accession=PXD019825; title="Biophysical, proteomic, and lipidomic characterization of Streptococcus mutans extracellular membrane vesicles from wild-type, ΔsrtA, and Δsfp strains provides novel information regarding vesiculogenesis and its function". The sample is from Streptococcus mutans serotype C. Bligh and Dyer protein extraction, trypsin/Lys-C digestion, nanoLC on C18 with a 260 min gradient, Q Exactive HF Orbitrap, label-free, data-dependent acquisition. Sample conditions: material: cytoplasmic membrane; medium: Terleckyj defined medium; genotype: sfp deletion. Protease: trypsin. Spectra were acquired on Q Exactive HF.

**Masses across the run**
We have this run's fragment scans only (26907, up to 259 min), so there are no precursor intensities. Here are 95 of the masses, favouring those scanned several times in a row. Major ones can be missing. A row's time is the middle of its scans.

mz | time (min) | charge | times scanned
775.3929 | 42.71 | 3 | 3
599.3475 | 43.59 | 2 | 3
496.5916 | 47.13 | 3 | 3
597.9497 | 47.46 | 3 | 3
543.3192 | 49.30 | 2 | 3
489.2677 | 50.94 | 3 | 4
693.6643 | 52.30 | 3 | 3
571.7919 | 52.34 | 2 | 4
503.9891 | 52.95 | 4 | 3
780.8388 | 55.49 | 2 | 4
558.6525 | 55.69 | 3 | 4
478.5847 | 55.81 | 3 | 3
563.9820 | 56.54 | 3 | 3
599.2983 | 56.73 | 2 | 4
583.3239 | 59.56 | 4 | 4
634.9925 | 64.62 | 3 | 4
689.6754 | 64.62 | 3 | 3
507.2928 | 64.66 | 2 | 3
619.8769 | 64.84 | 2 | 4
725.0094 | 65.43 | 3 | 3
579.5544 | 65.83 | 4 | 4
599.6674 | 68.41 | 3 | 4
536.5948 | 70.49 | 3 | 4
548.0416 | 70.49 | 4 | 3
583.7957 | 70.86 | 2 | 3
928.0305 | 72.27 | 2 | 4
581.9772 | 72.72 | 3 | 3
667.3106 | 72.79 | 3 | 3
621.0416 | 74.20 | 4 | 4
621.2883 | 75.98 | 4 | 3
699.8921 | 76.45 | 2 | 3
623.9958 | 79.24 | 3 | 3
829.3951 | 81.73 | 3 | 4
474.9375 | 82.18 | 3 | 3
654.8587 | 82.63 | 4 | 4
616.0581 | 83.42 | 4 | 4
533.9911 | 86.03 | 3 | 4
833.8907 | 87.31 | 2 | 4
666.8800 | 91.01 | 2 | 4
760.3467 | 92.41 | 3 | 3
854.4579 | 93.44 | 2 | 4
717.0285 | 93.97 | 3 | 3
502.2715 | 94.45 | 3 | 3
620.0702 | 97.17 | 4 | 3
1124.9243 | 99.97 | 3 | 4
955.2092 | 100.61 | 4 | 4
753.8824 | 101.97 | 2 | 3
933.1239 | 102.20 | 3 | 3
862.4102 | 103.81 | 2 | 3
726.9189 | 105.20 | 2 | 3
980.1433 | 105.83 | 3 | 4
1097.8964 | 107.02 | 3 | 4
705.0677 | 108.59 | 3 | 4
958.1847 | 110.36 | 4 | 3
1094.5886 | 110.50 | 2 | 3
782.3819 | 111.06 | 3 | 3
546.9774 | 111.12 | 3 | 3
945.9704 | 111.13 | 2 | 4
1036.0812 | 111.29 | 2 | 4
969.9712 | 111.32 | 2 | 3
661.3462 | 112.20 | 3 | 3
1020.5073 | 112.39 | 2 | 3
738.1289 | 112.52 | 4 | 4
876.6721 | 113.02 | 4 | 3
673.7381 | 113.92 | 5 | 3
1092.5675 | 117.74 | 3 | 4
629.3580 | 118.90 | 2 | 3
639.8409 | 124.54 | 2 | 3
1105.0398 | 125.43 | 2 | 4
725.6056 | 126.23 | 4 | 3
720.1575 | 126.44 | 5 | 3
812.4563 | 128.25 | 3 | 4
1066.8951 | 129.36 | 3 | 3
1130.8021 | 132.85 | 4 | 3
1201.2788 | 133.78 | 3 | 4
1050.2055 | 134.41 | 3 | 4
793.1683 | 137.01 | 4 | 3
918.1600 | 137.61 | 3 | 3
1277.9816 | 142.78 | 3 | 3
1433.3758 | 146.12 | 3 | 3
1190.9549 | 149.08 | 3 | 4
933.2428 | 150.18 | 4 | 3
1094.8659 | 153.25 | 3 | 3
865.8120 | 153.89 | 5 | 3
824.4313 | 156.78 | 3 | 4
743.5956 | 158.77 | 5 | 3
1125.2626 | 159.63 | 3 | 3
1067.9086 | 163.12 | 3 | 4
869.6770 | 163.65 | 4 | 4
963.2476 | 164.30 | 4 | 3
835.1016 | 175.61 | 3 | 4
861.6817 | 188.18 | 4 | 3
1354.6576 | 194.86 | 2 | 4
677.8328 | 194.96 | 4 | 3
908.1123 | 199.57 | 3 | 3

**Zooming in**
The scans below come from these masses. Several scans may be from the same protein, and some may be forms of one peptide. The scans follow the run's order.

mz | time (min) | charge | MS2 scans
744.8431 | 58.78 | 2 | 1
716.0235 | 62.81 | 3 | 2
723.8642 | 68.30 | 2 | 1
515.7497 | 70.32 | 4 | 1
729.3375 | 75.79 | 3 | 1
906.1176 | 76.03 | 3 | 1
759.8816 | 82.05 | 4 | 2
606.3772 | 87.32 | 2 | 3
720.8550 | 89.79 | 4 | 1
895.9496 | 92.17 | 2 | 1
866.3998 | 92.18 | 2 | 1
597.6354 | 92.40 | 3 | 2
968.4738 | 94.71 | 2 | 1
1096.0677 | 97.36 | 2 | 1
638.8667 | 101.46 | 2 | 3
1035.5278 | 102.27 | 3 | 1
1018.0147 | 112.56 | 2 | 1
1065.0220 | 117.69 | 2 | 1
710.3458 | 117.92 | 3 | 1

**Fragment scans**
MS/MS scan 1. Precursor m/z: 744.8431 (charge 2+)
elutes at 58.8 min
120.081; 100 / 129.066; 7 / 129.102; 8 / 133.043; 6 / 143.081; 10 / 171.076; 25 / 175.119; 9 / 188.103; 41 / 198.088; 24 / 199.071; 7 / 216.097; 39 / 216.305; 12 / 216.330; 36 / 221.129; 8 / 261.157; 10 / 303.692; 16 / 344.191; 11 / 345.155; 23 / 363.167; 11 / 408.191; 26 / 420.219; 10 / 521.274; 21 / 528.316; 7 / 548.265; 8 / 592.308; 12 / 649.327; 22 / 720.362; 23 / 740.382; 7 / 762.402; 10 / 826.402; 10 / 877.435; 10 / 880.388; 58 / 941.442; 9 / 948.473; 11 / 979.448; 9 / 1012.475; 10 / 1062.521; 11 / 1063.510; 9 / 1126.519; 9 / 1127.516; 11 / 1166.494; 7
Peaks accounted for: 261.157 y2 | 408.191 y3 | 521.274 y4 | 592.308 y5 | 826.402 y7 | 941.442 y8 | 1012.475 y9 | 1126.519 y10 | 216.097 b2 | 363.167 b3 | 129.102 y1-H2O | 344.191 y3-CH4SO | 528.316 y5-CH4SO | 877.435 y8-CH4SO | 948.473 y9-CH4SO | 1062.521 y10-CH4SO | 198.088 b2-H2O | 199.071 b2-NH3 | 345.155 b3-H2O | 188.103 a2 | 120.081 imm F | 1127.516 y10+i
Match: NTFNADSFALM(+15.99)NK, probability 0.99
Source protein: D-3-phosphoglycerate dehydrogenase (IGS65_000500, A0AAX1K2S6)

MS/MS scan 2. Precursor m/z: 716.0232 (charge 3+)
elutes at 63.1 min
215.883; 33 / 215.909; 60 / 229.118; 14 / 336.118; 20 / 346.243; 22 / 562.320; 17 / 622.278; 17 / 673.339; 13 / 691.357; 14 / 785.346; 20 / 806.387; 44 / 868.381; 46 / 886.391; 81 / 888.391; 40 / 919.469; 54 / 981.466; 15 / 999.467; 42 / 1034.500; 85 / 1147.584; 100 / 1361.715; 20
Peaks accounted for: 346.243 y3 | 562.320 y5 | 691.357 y6 | 806.387 y7 | 919.469 y8 | 1034.500 y9 | 1147.584 y10 | 1361.715 y12 | 622.278 b6 | 785.346 b7 | 886.391 b8 | 999.467 b9 | 673.339 y6-H2O | 868.381 b8-H2O | 981.466 b9-H2O | 229.118 internal-LD | 336.118 internal-GDY
Match: SKGDYAYTILDLDETDKAK, probability 0.99
Source protein: D-3-phosphoglycerate dehydrogenase (IGS65_000500, A0AAX1K2S6)

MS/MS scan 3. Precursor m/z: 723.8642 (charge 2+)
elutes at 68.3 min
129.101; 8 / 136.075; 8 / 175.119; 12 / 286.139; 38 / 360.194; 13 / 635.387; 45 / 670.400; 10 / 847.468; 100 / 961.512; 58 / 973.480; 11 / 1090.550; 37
Peaks accounted for: 175.119 y1 | 635.387 y5 | 847.468 y7 | 961.512 y8 | 1090.550 y9 | 286.139 b3 | 136.075 imm Y
Match: GDLAENPDAYIIR, probability 0.99
Source protein: D-3-phosphoglycerate dehydrogenase (IGS65_000500, A0AAX1K2S6)

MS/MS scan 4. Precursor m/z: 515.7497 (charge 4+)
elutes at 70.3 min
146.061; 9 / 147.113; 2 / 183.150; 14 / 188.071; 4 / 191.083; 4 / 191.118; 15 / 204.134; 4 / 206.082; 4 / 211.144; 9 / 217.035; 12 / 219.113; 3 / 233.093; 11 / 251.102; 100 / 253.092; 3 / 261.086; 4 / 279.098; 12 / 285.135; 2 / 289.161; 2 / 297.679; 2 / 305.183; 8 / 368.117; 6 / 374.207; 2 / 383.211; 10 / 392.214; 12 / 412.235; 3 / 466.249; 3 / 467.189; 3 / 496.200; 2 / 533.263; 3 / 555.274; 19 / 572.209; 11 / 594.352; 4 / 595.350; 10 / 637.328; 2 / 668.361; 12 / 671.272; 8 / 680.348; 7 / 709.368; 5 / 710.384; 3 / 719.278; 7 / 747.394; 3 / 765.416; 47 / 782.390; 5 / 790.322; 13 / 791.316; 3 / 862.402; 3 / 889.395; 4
Peaks accounted for: 147.113 y1 | 204.134 y2 | 305.183 y3 | 392.214 y4 | 555.274 y5 | 668.361 y6 | 765.416 y7 | 383.211 y7²⁺ | 680.348 y12²⁺ | 782.390 y14²⁺ | 279.098 b2 | 374.207 y4-H2O | 261.086 b2-H2O | 251.102 a2 | 183.150 internal-PL-CO | 191.118 internal-AF-CO | 211.144 internal-PL | 219.113 internal-AF | 253.092 internal-HD | 285.135 internal-FH | 368.117 internal-HDD | 467.189 internal-HDDV
Match: DYAFGFHDDVKPLYSTGK, probability 0.99
Source protein: FeS assembly protein SufB (SMU_1293c, Q8DTP0)

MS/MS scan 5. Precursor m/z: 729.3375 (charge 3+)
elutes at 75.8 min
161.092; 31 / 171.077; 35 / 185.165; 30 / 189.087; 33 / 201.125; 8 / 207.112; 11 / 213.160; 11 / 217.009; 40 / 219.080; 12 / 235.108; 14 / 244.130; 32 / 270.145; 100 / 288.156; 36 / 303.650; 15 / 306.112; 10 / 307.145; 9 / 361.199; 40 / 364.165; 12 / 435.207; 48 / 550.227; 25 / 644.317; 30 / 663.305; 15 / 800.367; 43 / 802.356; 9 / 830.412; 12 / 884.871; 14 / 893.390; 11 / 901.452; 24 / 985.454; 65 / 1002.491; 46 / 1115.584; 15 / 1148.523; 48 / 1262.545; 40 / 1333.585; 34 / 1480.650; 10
Peaks accounted for: 307.145 y2 | 364.165 y3 | 435.207 y4 | 550.227 y5 | 663.305 y6 | 800.367 y7 | 985.454 y9 | 1148.523 y10 | 1262.545 y11 | 1333.585 y12 | 1480.650 y13 | 893.390 y16²⁺ | 189.087 b2 | 288.156 b3 | 884.871 y16-NH3²⁺ | 171.077 b2-H2O | 270.145 b3-H2O | 161.092 a2 | 185.165 internal-VL-CO | 201.125 internal-LS | 207.112 internal-SF-CO | 213.160 internal-VL | 219.080 internal-SM | 235.108 internal-SF | 306.112 internal-SMS
Match: TSVLSMSFANYGQHLDAGC(+57.02)K, probability 0.99
Source protein: FeS assembly protein SufB (SMU_1293c, Q8DTP0)

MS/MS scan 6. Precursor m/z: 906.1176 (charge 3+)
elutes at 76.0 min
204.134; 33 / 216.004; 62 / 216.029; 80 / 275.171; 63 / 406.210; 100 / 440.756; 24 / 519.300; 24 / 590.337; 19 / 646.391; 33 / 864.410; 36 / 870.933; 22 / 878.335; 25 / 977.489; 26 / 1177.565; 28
Peaks accounted for: 204.134 y2 | 275.171 y3 | 406.210 y4 | 519.300 y5 | 590.337 y6 | 864.410 y8 | 977.489 y9 | 1177.565 y11 | 646.391 b6 | 440.756 b8²⁺
Match: KGITVFPHVGGSTEEAELNC(+57.02)AIMAGK, probability 0.90
Source protein: D-3-phosphoglycerate dehydrogenase (IGS65_000500, A0AAX1K2S6)

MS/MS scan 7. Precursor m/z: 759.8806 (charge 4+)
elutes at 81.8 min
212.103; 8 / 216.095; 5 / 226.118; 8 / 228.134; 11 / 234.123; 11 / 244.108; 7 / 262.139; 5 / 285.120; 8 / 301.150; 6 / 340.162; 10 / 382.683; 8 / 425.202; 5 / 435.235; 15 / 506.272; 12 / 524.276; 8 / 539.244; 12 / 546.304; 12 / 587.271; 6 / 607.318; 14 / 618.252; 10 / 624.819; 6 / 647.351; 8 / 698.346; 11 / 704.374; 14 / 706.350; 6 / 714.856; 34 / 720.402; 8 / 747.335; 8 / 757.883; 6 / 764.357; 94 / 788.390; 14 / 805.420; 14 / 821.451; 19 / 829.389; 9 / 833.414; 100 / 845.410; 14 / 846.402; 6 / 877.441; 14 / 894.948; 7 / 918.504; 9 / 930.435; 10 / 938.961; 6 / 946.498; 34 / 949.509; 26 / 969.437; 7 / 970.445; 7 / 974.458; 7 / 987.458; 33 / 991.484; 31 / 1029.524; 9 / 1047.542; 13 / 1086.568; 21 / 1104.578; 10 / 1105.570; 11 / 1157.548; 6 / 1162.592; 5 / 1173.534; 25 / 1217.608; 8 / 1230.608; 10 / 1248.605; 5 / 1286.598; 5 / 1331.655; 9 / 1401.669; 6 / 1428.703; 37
Peaks accounted for: 435.235 y3 | 506.272 y4 | 607.318 y5 | 720.402 y6 | 821.451 y7 | 949.509 y8 | 1086.568 y9 | 1217.608 y10 | 1331.655 y11 | 1428.703 y12 | 714.856 y12²⁺ | 788.390 y13²⁺ | 845.410 y14²⁺ | 894.948 y15²⁺ | 546.304 b4 | 647.351 b5 | 704.374 b6 | 833.414 b7 | 946.498 b8 | 1047.542 b9 | 524.276 b9²⁺ | 624.819 b11²⁺ | 1230.608 b11-H2O | 805.420 a7 | 918.504 a8 | 212.103 internal-PN | 301.150 internal-NSV
Match: RFIETGEITNSVNFPNMHQTLTAPYR, probability 0.99
Source protein: D-3-phosphoglycerate dehydrogenase (IGS65_000500, A0AAX1K2S6)

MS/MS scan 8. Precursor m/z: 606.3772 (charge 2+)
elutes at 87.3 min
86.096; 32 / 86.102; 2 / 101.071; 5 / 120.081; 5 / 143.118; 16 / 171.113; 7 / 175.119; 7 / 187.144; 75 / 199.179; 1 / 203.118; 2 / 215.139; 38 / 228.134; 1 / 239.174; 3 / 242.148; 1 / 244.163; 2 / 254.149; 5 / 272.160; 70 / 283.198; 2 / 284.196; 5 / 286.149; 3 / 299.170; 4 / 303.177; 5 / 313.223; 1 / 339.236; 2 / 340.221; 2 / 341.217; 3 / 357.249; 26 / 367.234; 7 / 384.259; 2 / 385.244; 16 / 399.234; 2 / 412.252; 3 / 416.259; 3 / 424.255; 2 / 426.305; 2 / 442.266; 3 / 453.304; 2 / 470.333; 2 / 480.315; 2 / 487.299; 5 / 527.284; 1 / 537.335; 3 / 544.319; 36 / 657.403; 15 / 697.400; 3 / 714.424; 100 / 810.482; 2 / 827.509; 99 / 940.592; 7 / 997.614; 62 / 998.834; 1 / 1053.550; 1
Peaks accounted for: 175.119 y1 | 303.177 y3 | 416.259 y4 | 487.299 y5 | 544.319 y6 | 657.403 y7 | 714.424 y8 | 827.509 y9 | 940.592 y10 | 997.614 y11 | 215.139 b2 | 272.160 b3 | 385.244 b4 | 286.149 y3-NH3 | 399.234 y4-NH3 | 697.400 y8-NH3 | 810.482 y9-NH3 | 254.149 b3-H2O | 367.234 b4-H2O | 480.315 b5-H2O | 537.335 b6-H2O | 187.144 a2 | 244.163 a3 | 357.249 a4 | 143.118 internal-LG-CO | 171.113 internal-LG | 228.134 internal-GLG | 242.148 internal-LGA | 284.196 internal-LGI | 299.170 internal-GLGA | 341.217 internal-GIIG | 86.096 imm L/I
Match: TLGIIGLGAIGAR, probability 0.99
Source protein: D-3-phosphoglycerate dehydrogenase (IGS65_000500, A0AAX1K2S6)

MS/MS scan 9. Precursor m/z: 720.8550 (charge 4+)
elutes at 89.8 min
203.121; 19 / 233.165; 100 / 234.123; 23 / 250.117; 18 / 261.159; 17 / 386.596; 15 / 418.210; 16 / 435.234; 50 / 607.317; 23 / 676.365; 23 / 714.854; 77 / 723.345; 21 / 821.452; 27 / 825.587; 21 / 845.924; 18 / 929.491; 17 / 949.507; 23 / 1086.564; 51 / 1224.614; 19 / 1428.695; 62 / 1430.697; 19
Against scan 7, this peptide measures about 156.10 Da lighter. The peaks in common include that scan's y3, y5, y7, y8, y9, y12 and y12²⁺.
Peaks accounted for: 435.234 y3 | 607.317 y5 | 821.452 y7 | 949.507 y8 | 1086.564 y9 | 1428.695 y12 | 714.854 y12²⁺ | 261.159 b2 | 418.210 y3-NH3 | 233.165 a2
Match: FIETGEITNSVNFPNMHQTLTAPYR, probability 0.90
Source protein: D-3-phosphoglycerate dehydrogenase (IGS65_000500, A0AAX1K2S6)

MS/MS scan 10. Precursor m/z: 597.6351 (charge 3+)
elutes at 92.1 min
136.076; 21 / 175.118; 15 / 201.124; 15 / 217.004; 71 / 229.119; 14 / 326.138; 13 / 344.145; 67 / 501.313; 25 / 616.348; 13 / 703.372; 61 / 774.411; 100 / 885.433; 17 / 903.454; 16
Peaks accounted for: 175.118 y1 | 501.313 y4 | 616.348 y5 | 703.372 y6 | 774.411 y7 | 903.454 y8 | 229.119 b2 | 344.145 b3 | 885.433 y8-H2O | 326.138 b3-H2O | 201.124 a2
Match: IDDLVANFEASDNIVR, probability 0.99
Source protein: D-3-phosphoglycerate dehydrogenase (IGS65_000500, A0AAX1K2S6)

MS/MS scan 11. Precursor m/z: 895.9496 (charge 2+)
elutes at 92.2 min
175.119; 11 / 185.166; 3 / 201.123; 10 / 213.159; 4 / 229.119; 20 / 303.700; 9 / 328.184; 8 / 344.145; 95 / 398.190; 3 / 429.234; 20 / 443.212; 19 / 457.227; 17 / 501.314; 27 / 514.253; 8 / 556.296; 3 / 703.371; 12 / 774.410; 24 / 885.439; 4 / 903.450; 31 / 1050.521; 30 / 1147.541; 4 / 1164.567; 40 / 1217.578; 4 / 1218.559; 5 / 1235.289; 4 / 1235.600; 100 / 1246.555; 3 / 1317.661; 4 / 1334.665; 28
The same neutral mass as scan 10, at another charge and at about the same time. Recurring here: that scan's b2, b3, y1, y4, y6, y7 and y8.
Peaks accounted for: 175.119 y1 | 501.314 y4 | 703.371 y6 | 774.410 y7 | 903.450 y8 | 1050.521 y9 | 1164.567 y10 | 1235.600 y11 | 1334.665 y12 | 229.119 b2 | 344.145 b3 | 457.227 b4 | 556.296 b5 | 885.439 y8-H2O | 1147.541 y10-NH3 | 1217.578 y11-H2O | 201.123 a2 | 429.234 a4 | 185.166 internal-LV-CO | 213.159 internal-LV | 328.184 internal-DLV | 443.212 internal-DDLV
Match: IDDLVANFEASDNIVR, probability 0.99
Source protein: D-3-phosphoglycerate dehydrogenase (IGS65_000500, A0AAX1K2S6)

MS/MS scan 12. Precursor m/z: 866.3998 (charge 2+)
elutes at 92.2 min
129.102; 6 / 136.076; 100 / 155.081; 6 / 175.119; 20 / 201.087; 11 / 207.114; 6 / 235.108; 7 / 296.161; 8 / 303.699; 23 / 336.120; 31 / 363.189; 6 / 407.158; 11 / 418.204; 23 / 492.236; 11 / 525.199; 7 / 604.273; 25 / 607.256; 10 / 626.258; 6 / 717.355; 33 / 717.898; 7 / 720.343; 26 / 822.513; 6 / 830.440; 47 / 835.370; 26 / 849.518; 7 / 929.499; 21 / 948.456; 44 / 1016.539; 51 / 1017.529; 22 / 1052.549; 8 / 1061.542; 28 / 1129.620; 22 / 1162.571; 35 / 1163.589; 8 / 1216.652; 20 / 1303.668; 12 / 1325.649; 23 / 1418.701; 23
Peaks accounted for: 363.189 y3 | 492.236 y4 | 607.256 y5 | 720.343 y6 | 835.370 y7 | 948.456 y8 | 1061.542 y9 | 1325.649 y11 | 336.120 b3 | 407.158 b4 | 129.102 y1-H2O | 207.114 internal-YA-CO | 235.108 internal-YA | 136.076 imm Y
Match: GDYAYTILDLDETDK, probability 0.99
Source protein: D-3-phosphoglycerate dehydrogenase (IGS65_000500, A0AAX1K2S6)
Looks chimeric with: EALDSSLSVIIADNER [z=2] - 175.119 y1 | 201.087 b2 | 418.204 y3 | 604.273 y5 | 717.355 y6 | 830.440 y7 | 1016.539 y9 | 1129.620 y10 | 1216.652 y11

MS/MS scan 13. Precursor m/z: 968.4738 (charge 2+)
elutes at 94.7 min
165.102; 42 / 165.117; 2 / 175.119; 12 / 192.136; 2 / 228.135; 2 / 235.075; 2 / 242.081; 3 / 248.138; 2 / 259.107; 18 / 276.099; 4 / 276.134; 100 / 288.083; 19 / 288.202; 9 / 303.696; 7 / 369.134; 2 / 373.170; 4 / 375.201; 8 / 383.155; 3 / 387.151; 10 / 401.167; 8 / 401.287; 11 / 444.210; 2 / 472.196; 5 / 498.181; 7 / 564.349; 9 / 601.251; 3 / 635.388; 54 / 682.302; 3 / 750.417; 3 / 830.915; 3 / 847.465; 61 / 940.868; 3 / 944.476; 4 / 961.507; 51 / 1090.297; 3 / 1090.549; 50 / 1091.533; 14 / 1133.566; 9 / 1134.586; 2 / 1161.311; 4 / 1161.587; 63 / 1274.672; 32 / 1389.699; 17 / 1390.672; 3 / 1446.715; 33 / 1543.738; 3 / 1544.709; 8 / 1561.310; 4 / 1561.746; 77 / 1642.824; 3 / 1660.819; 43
Against scan 3, the neutral mass is about 489.22 Da heavier. Shared peaks include that scan's y1, y5, y7, y8 and y9.
Peaks accounted for: 175.119 y1 | 288.202 y2 | 401.287 y3 | 564.349 y4 | 635.388 y5 | 750.417 y6 | 847.465 y7 | 961.507 y8 | 1090.549 y9 | 1161.587 y10 | 1274.672 y11 | 1389.699 y12 | 1446.715 y13 | 1561.746 y14 | 1660.819 y15 | 830.915 y15²⁺ | 276.134 b2 | 375.201 b3 | 944.476 y8-NH3 | 1543.738 y14-H2O | 1544.709 y14-NH3 | 259.107 b2-NH3 | 248.138 a2 | 228.135 internal-QV | 288.083 internal-DGD | 387.151 internal-VDGD | 401.167 internal-DGDL
Match: FQVDGDLAENPDAYIIR, probability 0.99
Source protein: D-3-phosphoglycerate dehydrogenase (IGS65_000500, A0AAX1K2S6)

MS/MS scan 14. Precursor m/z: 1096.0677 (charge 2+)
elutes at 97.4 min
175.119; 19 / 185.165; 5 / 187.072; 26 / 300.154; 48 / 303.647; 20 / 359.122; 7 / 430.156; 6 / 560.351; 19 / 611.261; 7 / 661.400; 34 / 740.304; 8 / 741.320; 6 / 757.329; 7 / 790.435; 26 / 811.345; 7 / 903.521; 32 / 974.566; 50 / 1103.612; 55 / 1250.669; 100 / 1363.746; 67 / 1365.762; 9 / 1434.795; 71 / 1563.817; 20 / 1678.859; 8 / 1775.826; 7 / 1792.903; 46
Peaks accounted for: 175.119 y1 | 560.351 y5 | 661.400 y6 | 790.435 y7 | 903.521 y8 | 974.566 y9 | 1103.612 y10 | 1250.669 y11 | 1363.746 y12 | 1434.795 y13 | 1563.817 y14 | 1792.903 y16 | 187.072 b2 | 300.154 b3 | 757.329 b7 | 611.261 b6-NH3 | 740.304 b7-NH3 | 811.345 b8-NH3 | 430.156 internal-DNEA
Match: GELVDNEALFEALETGTVKR, probability 0.99
Source protein: D-3-phosphoglycerate dehydrogenase (IGS65_000500, A0AAX1K2S6)

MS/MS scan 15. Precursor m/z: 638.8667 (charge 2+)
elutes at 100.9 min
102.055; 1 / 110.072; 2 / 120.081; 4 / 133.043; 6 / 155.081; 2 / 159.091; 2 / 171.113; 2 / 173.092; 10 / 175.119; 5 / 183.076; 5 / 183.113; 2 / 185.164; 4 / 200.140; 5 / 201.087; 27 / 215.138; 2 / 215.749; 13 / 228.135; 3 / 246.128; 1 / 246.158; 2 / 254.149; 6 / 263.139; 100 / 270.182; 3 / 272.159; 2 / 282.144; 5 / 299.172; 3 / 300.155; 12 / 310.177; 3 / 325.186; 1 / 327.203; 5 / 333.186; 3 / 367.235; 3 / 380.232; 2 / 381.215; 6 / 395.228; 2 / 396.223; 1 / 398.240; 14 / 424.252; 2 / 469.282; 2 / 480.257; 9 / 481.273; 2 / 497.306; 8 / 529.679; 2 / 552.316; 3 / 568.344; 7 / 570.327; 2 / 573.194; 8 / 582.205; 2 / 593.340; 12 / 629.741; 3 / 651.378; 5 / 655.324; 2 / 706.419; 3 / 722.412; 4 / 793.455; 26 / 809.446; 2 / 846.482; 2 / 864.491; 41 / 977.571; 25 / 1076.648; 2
Peaks accounted for: 175.119 y1 | 246.158 y2 | 333.186 y3 | 480.257 y4 | 593.340 y5 | 706.419 y6 | 793.455 y7 | 864.491 y8 | 977.571 y9 | 1076.648 y10 | 201.087 b2 | 300.155 b3 | 846.482 y8-H2O | 183.076 b2-H2O | 282.144 b3-H2O | 395.228 b4-H2O | 102.055 a1 | 173.092 a2 | 272.159 a3 | 171.113 internal-AV | 120.081 imm F
Match: EAVIASLLFSAR, probability 0.99
Source protein: D-3-phosphoglycerate dehydrogenase (IGS65_000500, A0AAX1K2S6)

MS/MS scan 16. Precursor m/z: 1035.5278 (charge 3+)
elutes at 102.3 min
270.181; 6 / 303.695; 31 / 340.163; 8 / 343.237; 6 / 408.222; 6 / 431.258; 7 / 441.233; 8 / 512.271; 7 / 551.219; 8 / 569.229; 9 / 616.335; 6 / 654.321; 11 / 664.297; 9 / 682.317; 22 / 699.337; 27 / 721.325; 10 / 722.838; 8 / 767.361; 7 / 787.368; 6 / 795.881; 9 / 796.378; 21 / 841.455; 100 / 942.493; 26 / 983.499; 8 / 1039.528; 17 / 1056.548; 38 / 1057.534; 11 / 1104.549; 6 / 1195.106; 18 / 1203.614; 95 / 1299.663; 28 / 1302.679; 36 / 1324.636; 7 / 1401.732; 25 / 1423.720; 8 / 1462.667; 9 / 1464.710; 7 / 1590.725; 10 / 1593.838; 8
Peaks accounted for: 431.258 y4 | 616.335 y6 | 841.455 y9 | 942.493 y10 | 1056.548 y11 | 1203.614 y12 | 1302.679 y13 | 1401.732 y14 | 983.499 y20²⁺ | 699.337 b8 | 796.378 b9 | 1462.667 b15 | 1590.725 b17 | 1195.106 y24-NH3²⁺ | 340.163 b5-H2O | 569.229 b7-NH3 | 682.317 b8-NH3 | 270.181 internal-GIV | 441.233 internal-PITE | 512.271 internal-PITEA
Match: AGAGTNNIPITEATEAGIVVFNTPGANANAVK, carrying a sodium ion in place of a proton (+21.982 Da) at an undetermined site, probability 0.40
Source protein: D-3-phosphoglycerate dehydrogenase (IGS65_000500, A0AAX1K2S6), if the peptide is right

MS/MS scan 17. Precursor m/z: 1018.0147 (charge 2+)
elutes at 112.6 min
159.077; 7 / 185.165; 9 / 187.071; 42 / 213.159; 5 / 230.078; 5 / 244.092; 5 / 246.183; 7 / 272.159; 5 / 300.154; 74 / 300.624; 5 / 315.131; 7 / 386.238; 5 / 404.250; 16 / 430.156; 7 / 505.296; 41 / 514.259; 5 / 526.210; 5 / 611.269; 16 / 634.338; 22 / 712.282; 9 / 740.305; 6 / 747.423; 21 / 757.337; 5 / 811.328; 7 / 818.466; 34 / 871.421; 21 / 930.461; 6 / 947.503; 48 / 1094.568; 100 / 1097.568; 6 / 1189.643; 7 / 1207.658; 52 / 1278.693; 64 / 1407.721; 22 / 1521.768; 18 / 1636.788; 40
Compared with scan 14, this peptide measures about 156.11 Da lighter. The peaks in common include that scan's b2, b3 and b7. Moved by the same mass: scan 14's y5 to 404.250 (y4 here), y6 to 505.296 (y5 here), y7 to 634.338 (y6 here), y8 to 747.423 (y7 here), y9 to 818.466 (y8 here).
Peaks accounted for: 246.183 y2 | 404.250 y4 | 505.296 y5 | 634.338 y6 | 747.423 y7 | 818.466 y8 | 947.503 y9 | 1094.568 y10 | 1207.658 y11 | 1278.693 y12 | 1407.721 y13 | 1521.768 y14 | 1636.788 y15 | 187.071 b2 | 300.154 b3 | 757.337 b7 | 386.238 y4-H2O | 1189.643 y11-H2O | 611.269 b6-NH3 | 740.305 b7-NH3 | 159.077 a2 | 272.159 a3 | 185.165 internal-LV-CO | 213.159 internal-LV | 230.078 internal-DN | 244.092 internal-NE | 315.131 internal-NEA | 430.156 internal-DNEA
Match: GELVDNEALFEALETGTVK, probability 0.99
Source protein: D-3-phosphoglycerate dehydrogenase (IGS65_000500, A0AAX1K2S6)

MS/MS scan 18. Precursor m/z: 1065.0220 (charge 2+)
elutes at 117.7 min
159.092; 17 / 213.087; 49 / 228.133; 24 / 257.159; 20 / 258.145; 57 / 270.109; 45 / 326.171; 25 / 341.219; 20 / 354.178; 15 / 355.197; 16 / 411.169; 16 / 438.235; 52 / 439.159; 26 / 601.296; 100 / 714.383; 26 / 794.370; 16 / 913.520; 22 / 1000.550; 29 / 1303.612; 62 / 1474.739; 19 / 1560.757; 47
Peaks accounted for: 438.235 y3 | 601.296 y4 | 714.383 y5 | 1303.612 y10 | 1560.757 y13 | 257.159 y2-H2O | 258.145 y2-NH3 | 213.087 internal-PD | 228.133 internal-IN | 270.109 internal-GPD | 326.171 internal-PDL | 159.092 imm W
Match: WGPDLSGINFNDVIYYQK, probability 0.90
Source protein: FeS assembly protein SufB (SMU_1293c, Q8DTP0)

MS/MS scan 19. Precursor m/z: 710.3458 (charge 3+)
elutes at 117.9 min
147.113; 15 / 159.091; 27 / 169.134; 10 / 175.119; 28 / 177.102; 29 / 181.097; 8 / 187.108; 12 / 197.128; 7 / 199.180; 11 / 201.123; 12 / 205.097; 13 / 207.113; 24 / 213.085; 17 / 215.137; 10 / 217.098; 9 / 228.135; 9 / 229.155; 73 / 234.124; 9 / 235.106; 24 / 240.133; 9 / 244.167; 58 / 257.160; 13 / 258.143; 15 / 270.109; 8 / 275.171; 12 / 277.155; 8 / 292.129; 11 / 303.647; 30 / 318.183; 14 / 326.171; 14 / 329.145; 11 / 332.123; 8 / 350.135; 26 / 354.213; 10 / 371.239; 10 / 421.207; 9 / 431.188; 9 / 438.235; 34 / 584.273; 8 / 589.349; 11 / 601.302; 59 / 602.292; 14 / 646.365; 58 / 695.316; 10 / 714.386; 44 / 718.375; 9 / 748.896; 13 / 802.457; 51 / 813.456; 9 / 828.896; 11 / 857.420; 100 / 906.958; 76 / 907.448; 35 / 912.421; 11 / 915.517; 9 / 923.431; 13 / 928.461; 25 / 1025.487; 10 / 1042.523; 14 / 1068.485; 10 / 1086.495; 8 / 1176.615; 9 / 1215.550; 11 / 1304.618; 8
The same neutral mass as scan 18, at another charge and at about the same time. Shared peaks include scan 18's y3, y4 and y5.
Peaks accounted for: 147.113 y1 | 275.171 y2 | 438.235 y3 | 601.302 y4 | 714.386 y5 | 813.456 y6 | 928.461 y7 | 1042.523 y8 | 257.160 y2-H2O | 258.143 y2-NH3 | 421.207 y3-NH3 | 584.273 y4-NH3 | 1025.487 y8-NH3 | 695.316 b7-H2O | 923.431 b9-NH3 | 270.109 internal-GPD | 326.171 internal-PDL | 329.145 internal-NDV | 159.091 imm W
Match: WGPDLSGINFNDVIYYQK, probability 0.90
Source protein: FeS assembly protein SufB (SMU_1293c, Q8DTP0)

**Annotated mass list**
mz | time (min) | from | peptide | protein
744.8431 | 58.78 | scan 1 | NTFNADSFALM(+15.99)NK | D-3-phosphoglycerate dehydrogenase (A0AAX1K2S6)
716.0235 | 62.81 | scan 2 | SKGDYAYTILDLDETDKAK | D-3-phosphoglycerate dehydrogenase (A0AAX1K2S6)
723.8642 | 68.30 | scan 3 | GDLAENPDAYIIR | D-3-phosphoglycerate dehydrogenase (A0AAX1K2S6)
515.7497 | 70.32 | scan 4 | DYAFGFHDDVKPLYSTGK | FeS assembly protein SufB (Q8DTP0)
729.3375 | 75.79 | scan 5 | TSVLSMSFANYGQHLDAGC(+57.02)K | FeS assembly protein SufB (Q8DTP0)
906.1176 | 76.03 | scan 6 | KGITVFPHVGGSTEEAELNC(+57.02)AIMAGK | D-3-phosphoglycerate dehydrogenase (A0AAX1K2S6)
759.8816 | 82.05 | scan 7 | RFIETGEITNSVNFPNMHQTLTAPYR | D-3-phosphoglycerate dehydrogenase (A0AAX1K2S6)
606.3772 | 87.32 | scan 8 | TLGIIGLGAIGAR | D-3-phosphoglycerate dehydrogenase (A0AAX1K2S6)
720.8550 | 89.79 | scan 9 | FIETGEITNSVNFPNMHQTLTAPYR | D-3-phosphoglycerate dehydrogenase (A0AAX1K2S6)
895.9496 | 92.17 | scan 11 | IDDLVANFEASDNIVR | D-3-phosphoglycerate dehydrogenase (A0AAX1K2S6)
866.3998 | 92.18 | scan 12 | GDYAYTILDLDETDK | D-3-phosphoglycerate dehydrogenase (A0AAX1K2S6)
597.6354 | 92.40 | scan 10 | IDDLVANFEASDNIVR | D-3-phosphoglycerate dehydrogenase (A0AAX1K2S6)
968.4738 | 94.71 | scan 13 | FQVDGDLAENPDAYIIR | D-3-phosphoglycerate dehydrogenase (A0AAX1K2S6)
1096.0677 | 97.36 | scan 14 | GELVDNEALFEALETGTVKR | D-3-phosphoglycerate dehydrogenase (A0AAX1K2S6)
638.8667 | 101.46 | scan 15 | EAVIASLLFSAR | D-3-phosphoglycerate dehydrogenase (A0AAX1K2S6)
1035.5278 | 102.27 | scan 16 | AGAGTNNIPITEATEAGIVVFNTPGANANAVK plus a sodium ion in place of a proton (+21.982 Da), site not determined (only a guess) | D-3-phosphoglycerate dehydrogenase (A0AAX1K2S6), if the peptide is right
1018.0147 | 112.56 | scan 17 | GELVDNEALFEALETGTVK | D-3-phosphoglycerate dehydrogenase (A0AAX1K2S6)
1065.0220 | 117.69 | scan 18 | WGPDLSGINFNDVIYYQK | FeS assembly protein SufB (Q8DTP0)
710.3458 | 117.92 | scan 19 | WGPDLSGINFNDVIYYQK | FeS assembly protein SufB (Q8DTP0)

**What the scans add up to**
- Scans 1, 2, 3, 6, 7, 8, 9, 10, 11, 12, 13, 14, 15 and 17: 13 peptides of D-3-phosphoglycerate dehydrogenase (IGS65_000500, A0AAX1K2S6). These scans cover residues 23-39, 90-101, 138-150, 209-221, 231-250, 264-289, 293-318 and 351-385 of its 393 residues. Scan 16 may belong here too.
- Scans 4, 5, 18 and 19: 3 peptides of FeS assembly protein SufB (SMU_1293c, Q8DTP0). These scans cover residues 5-22, 61-78 and 306-325 of its 460 residues.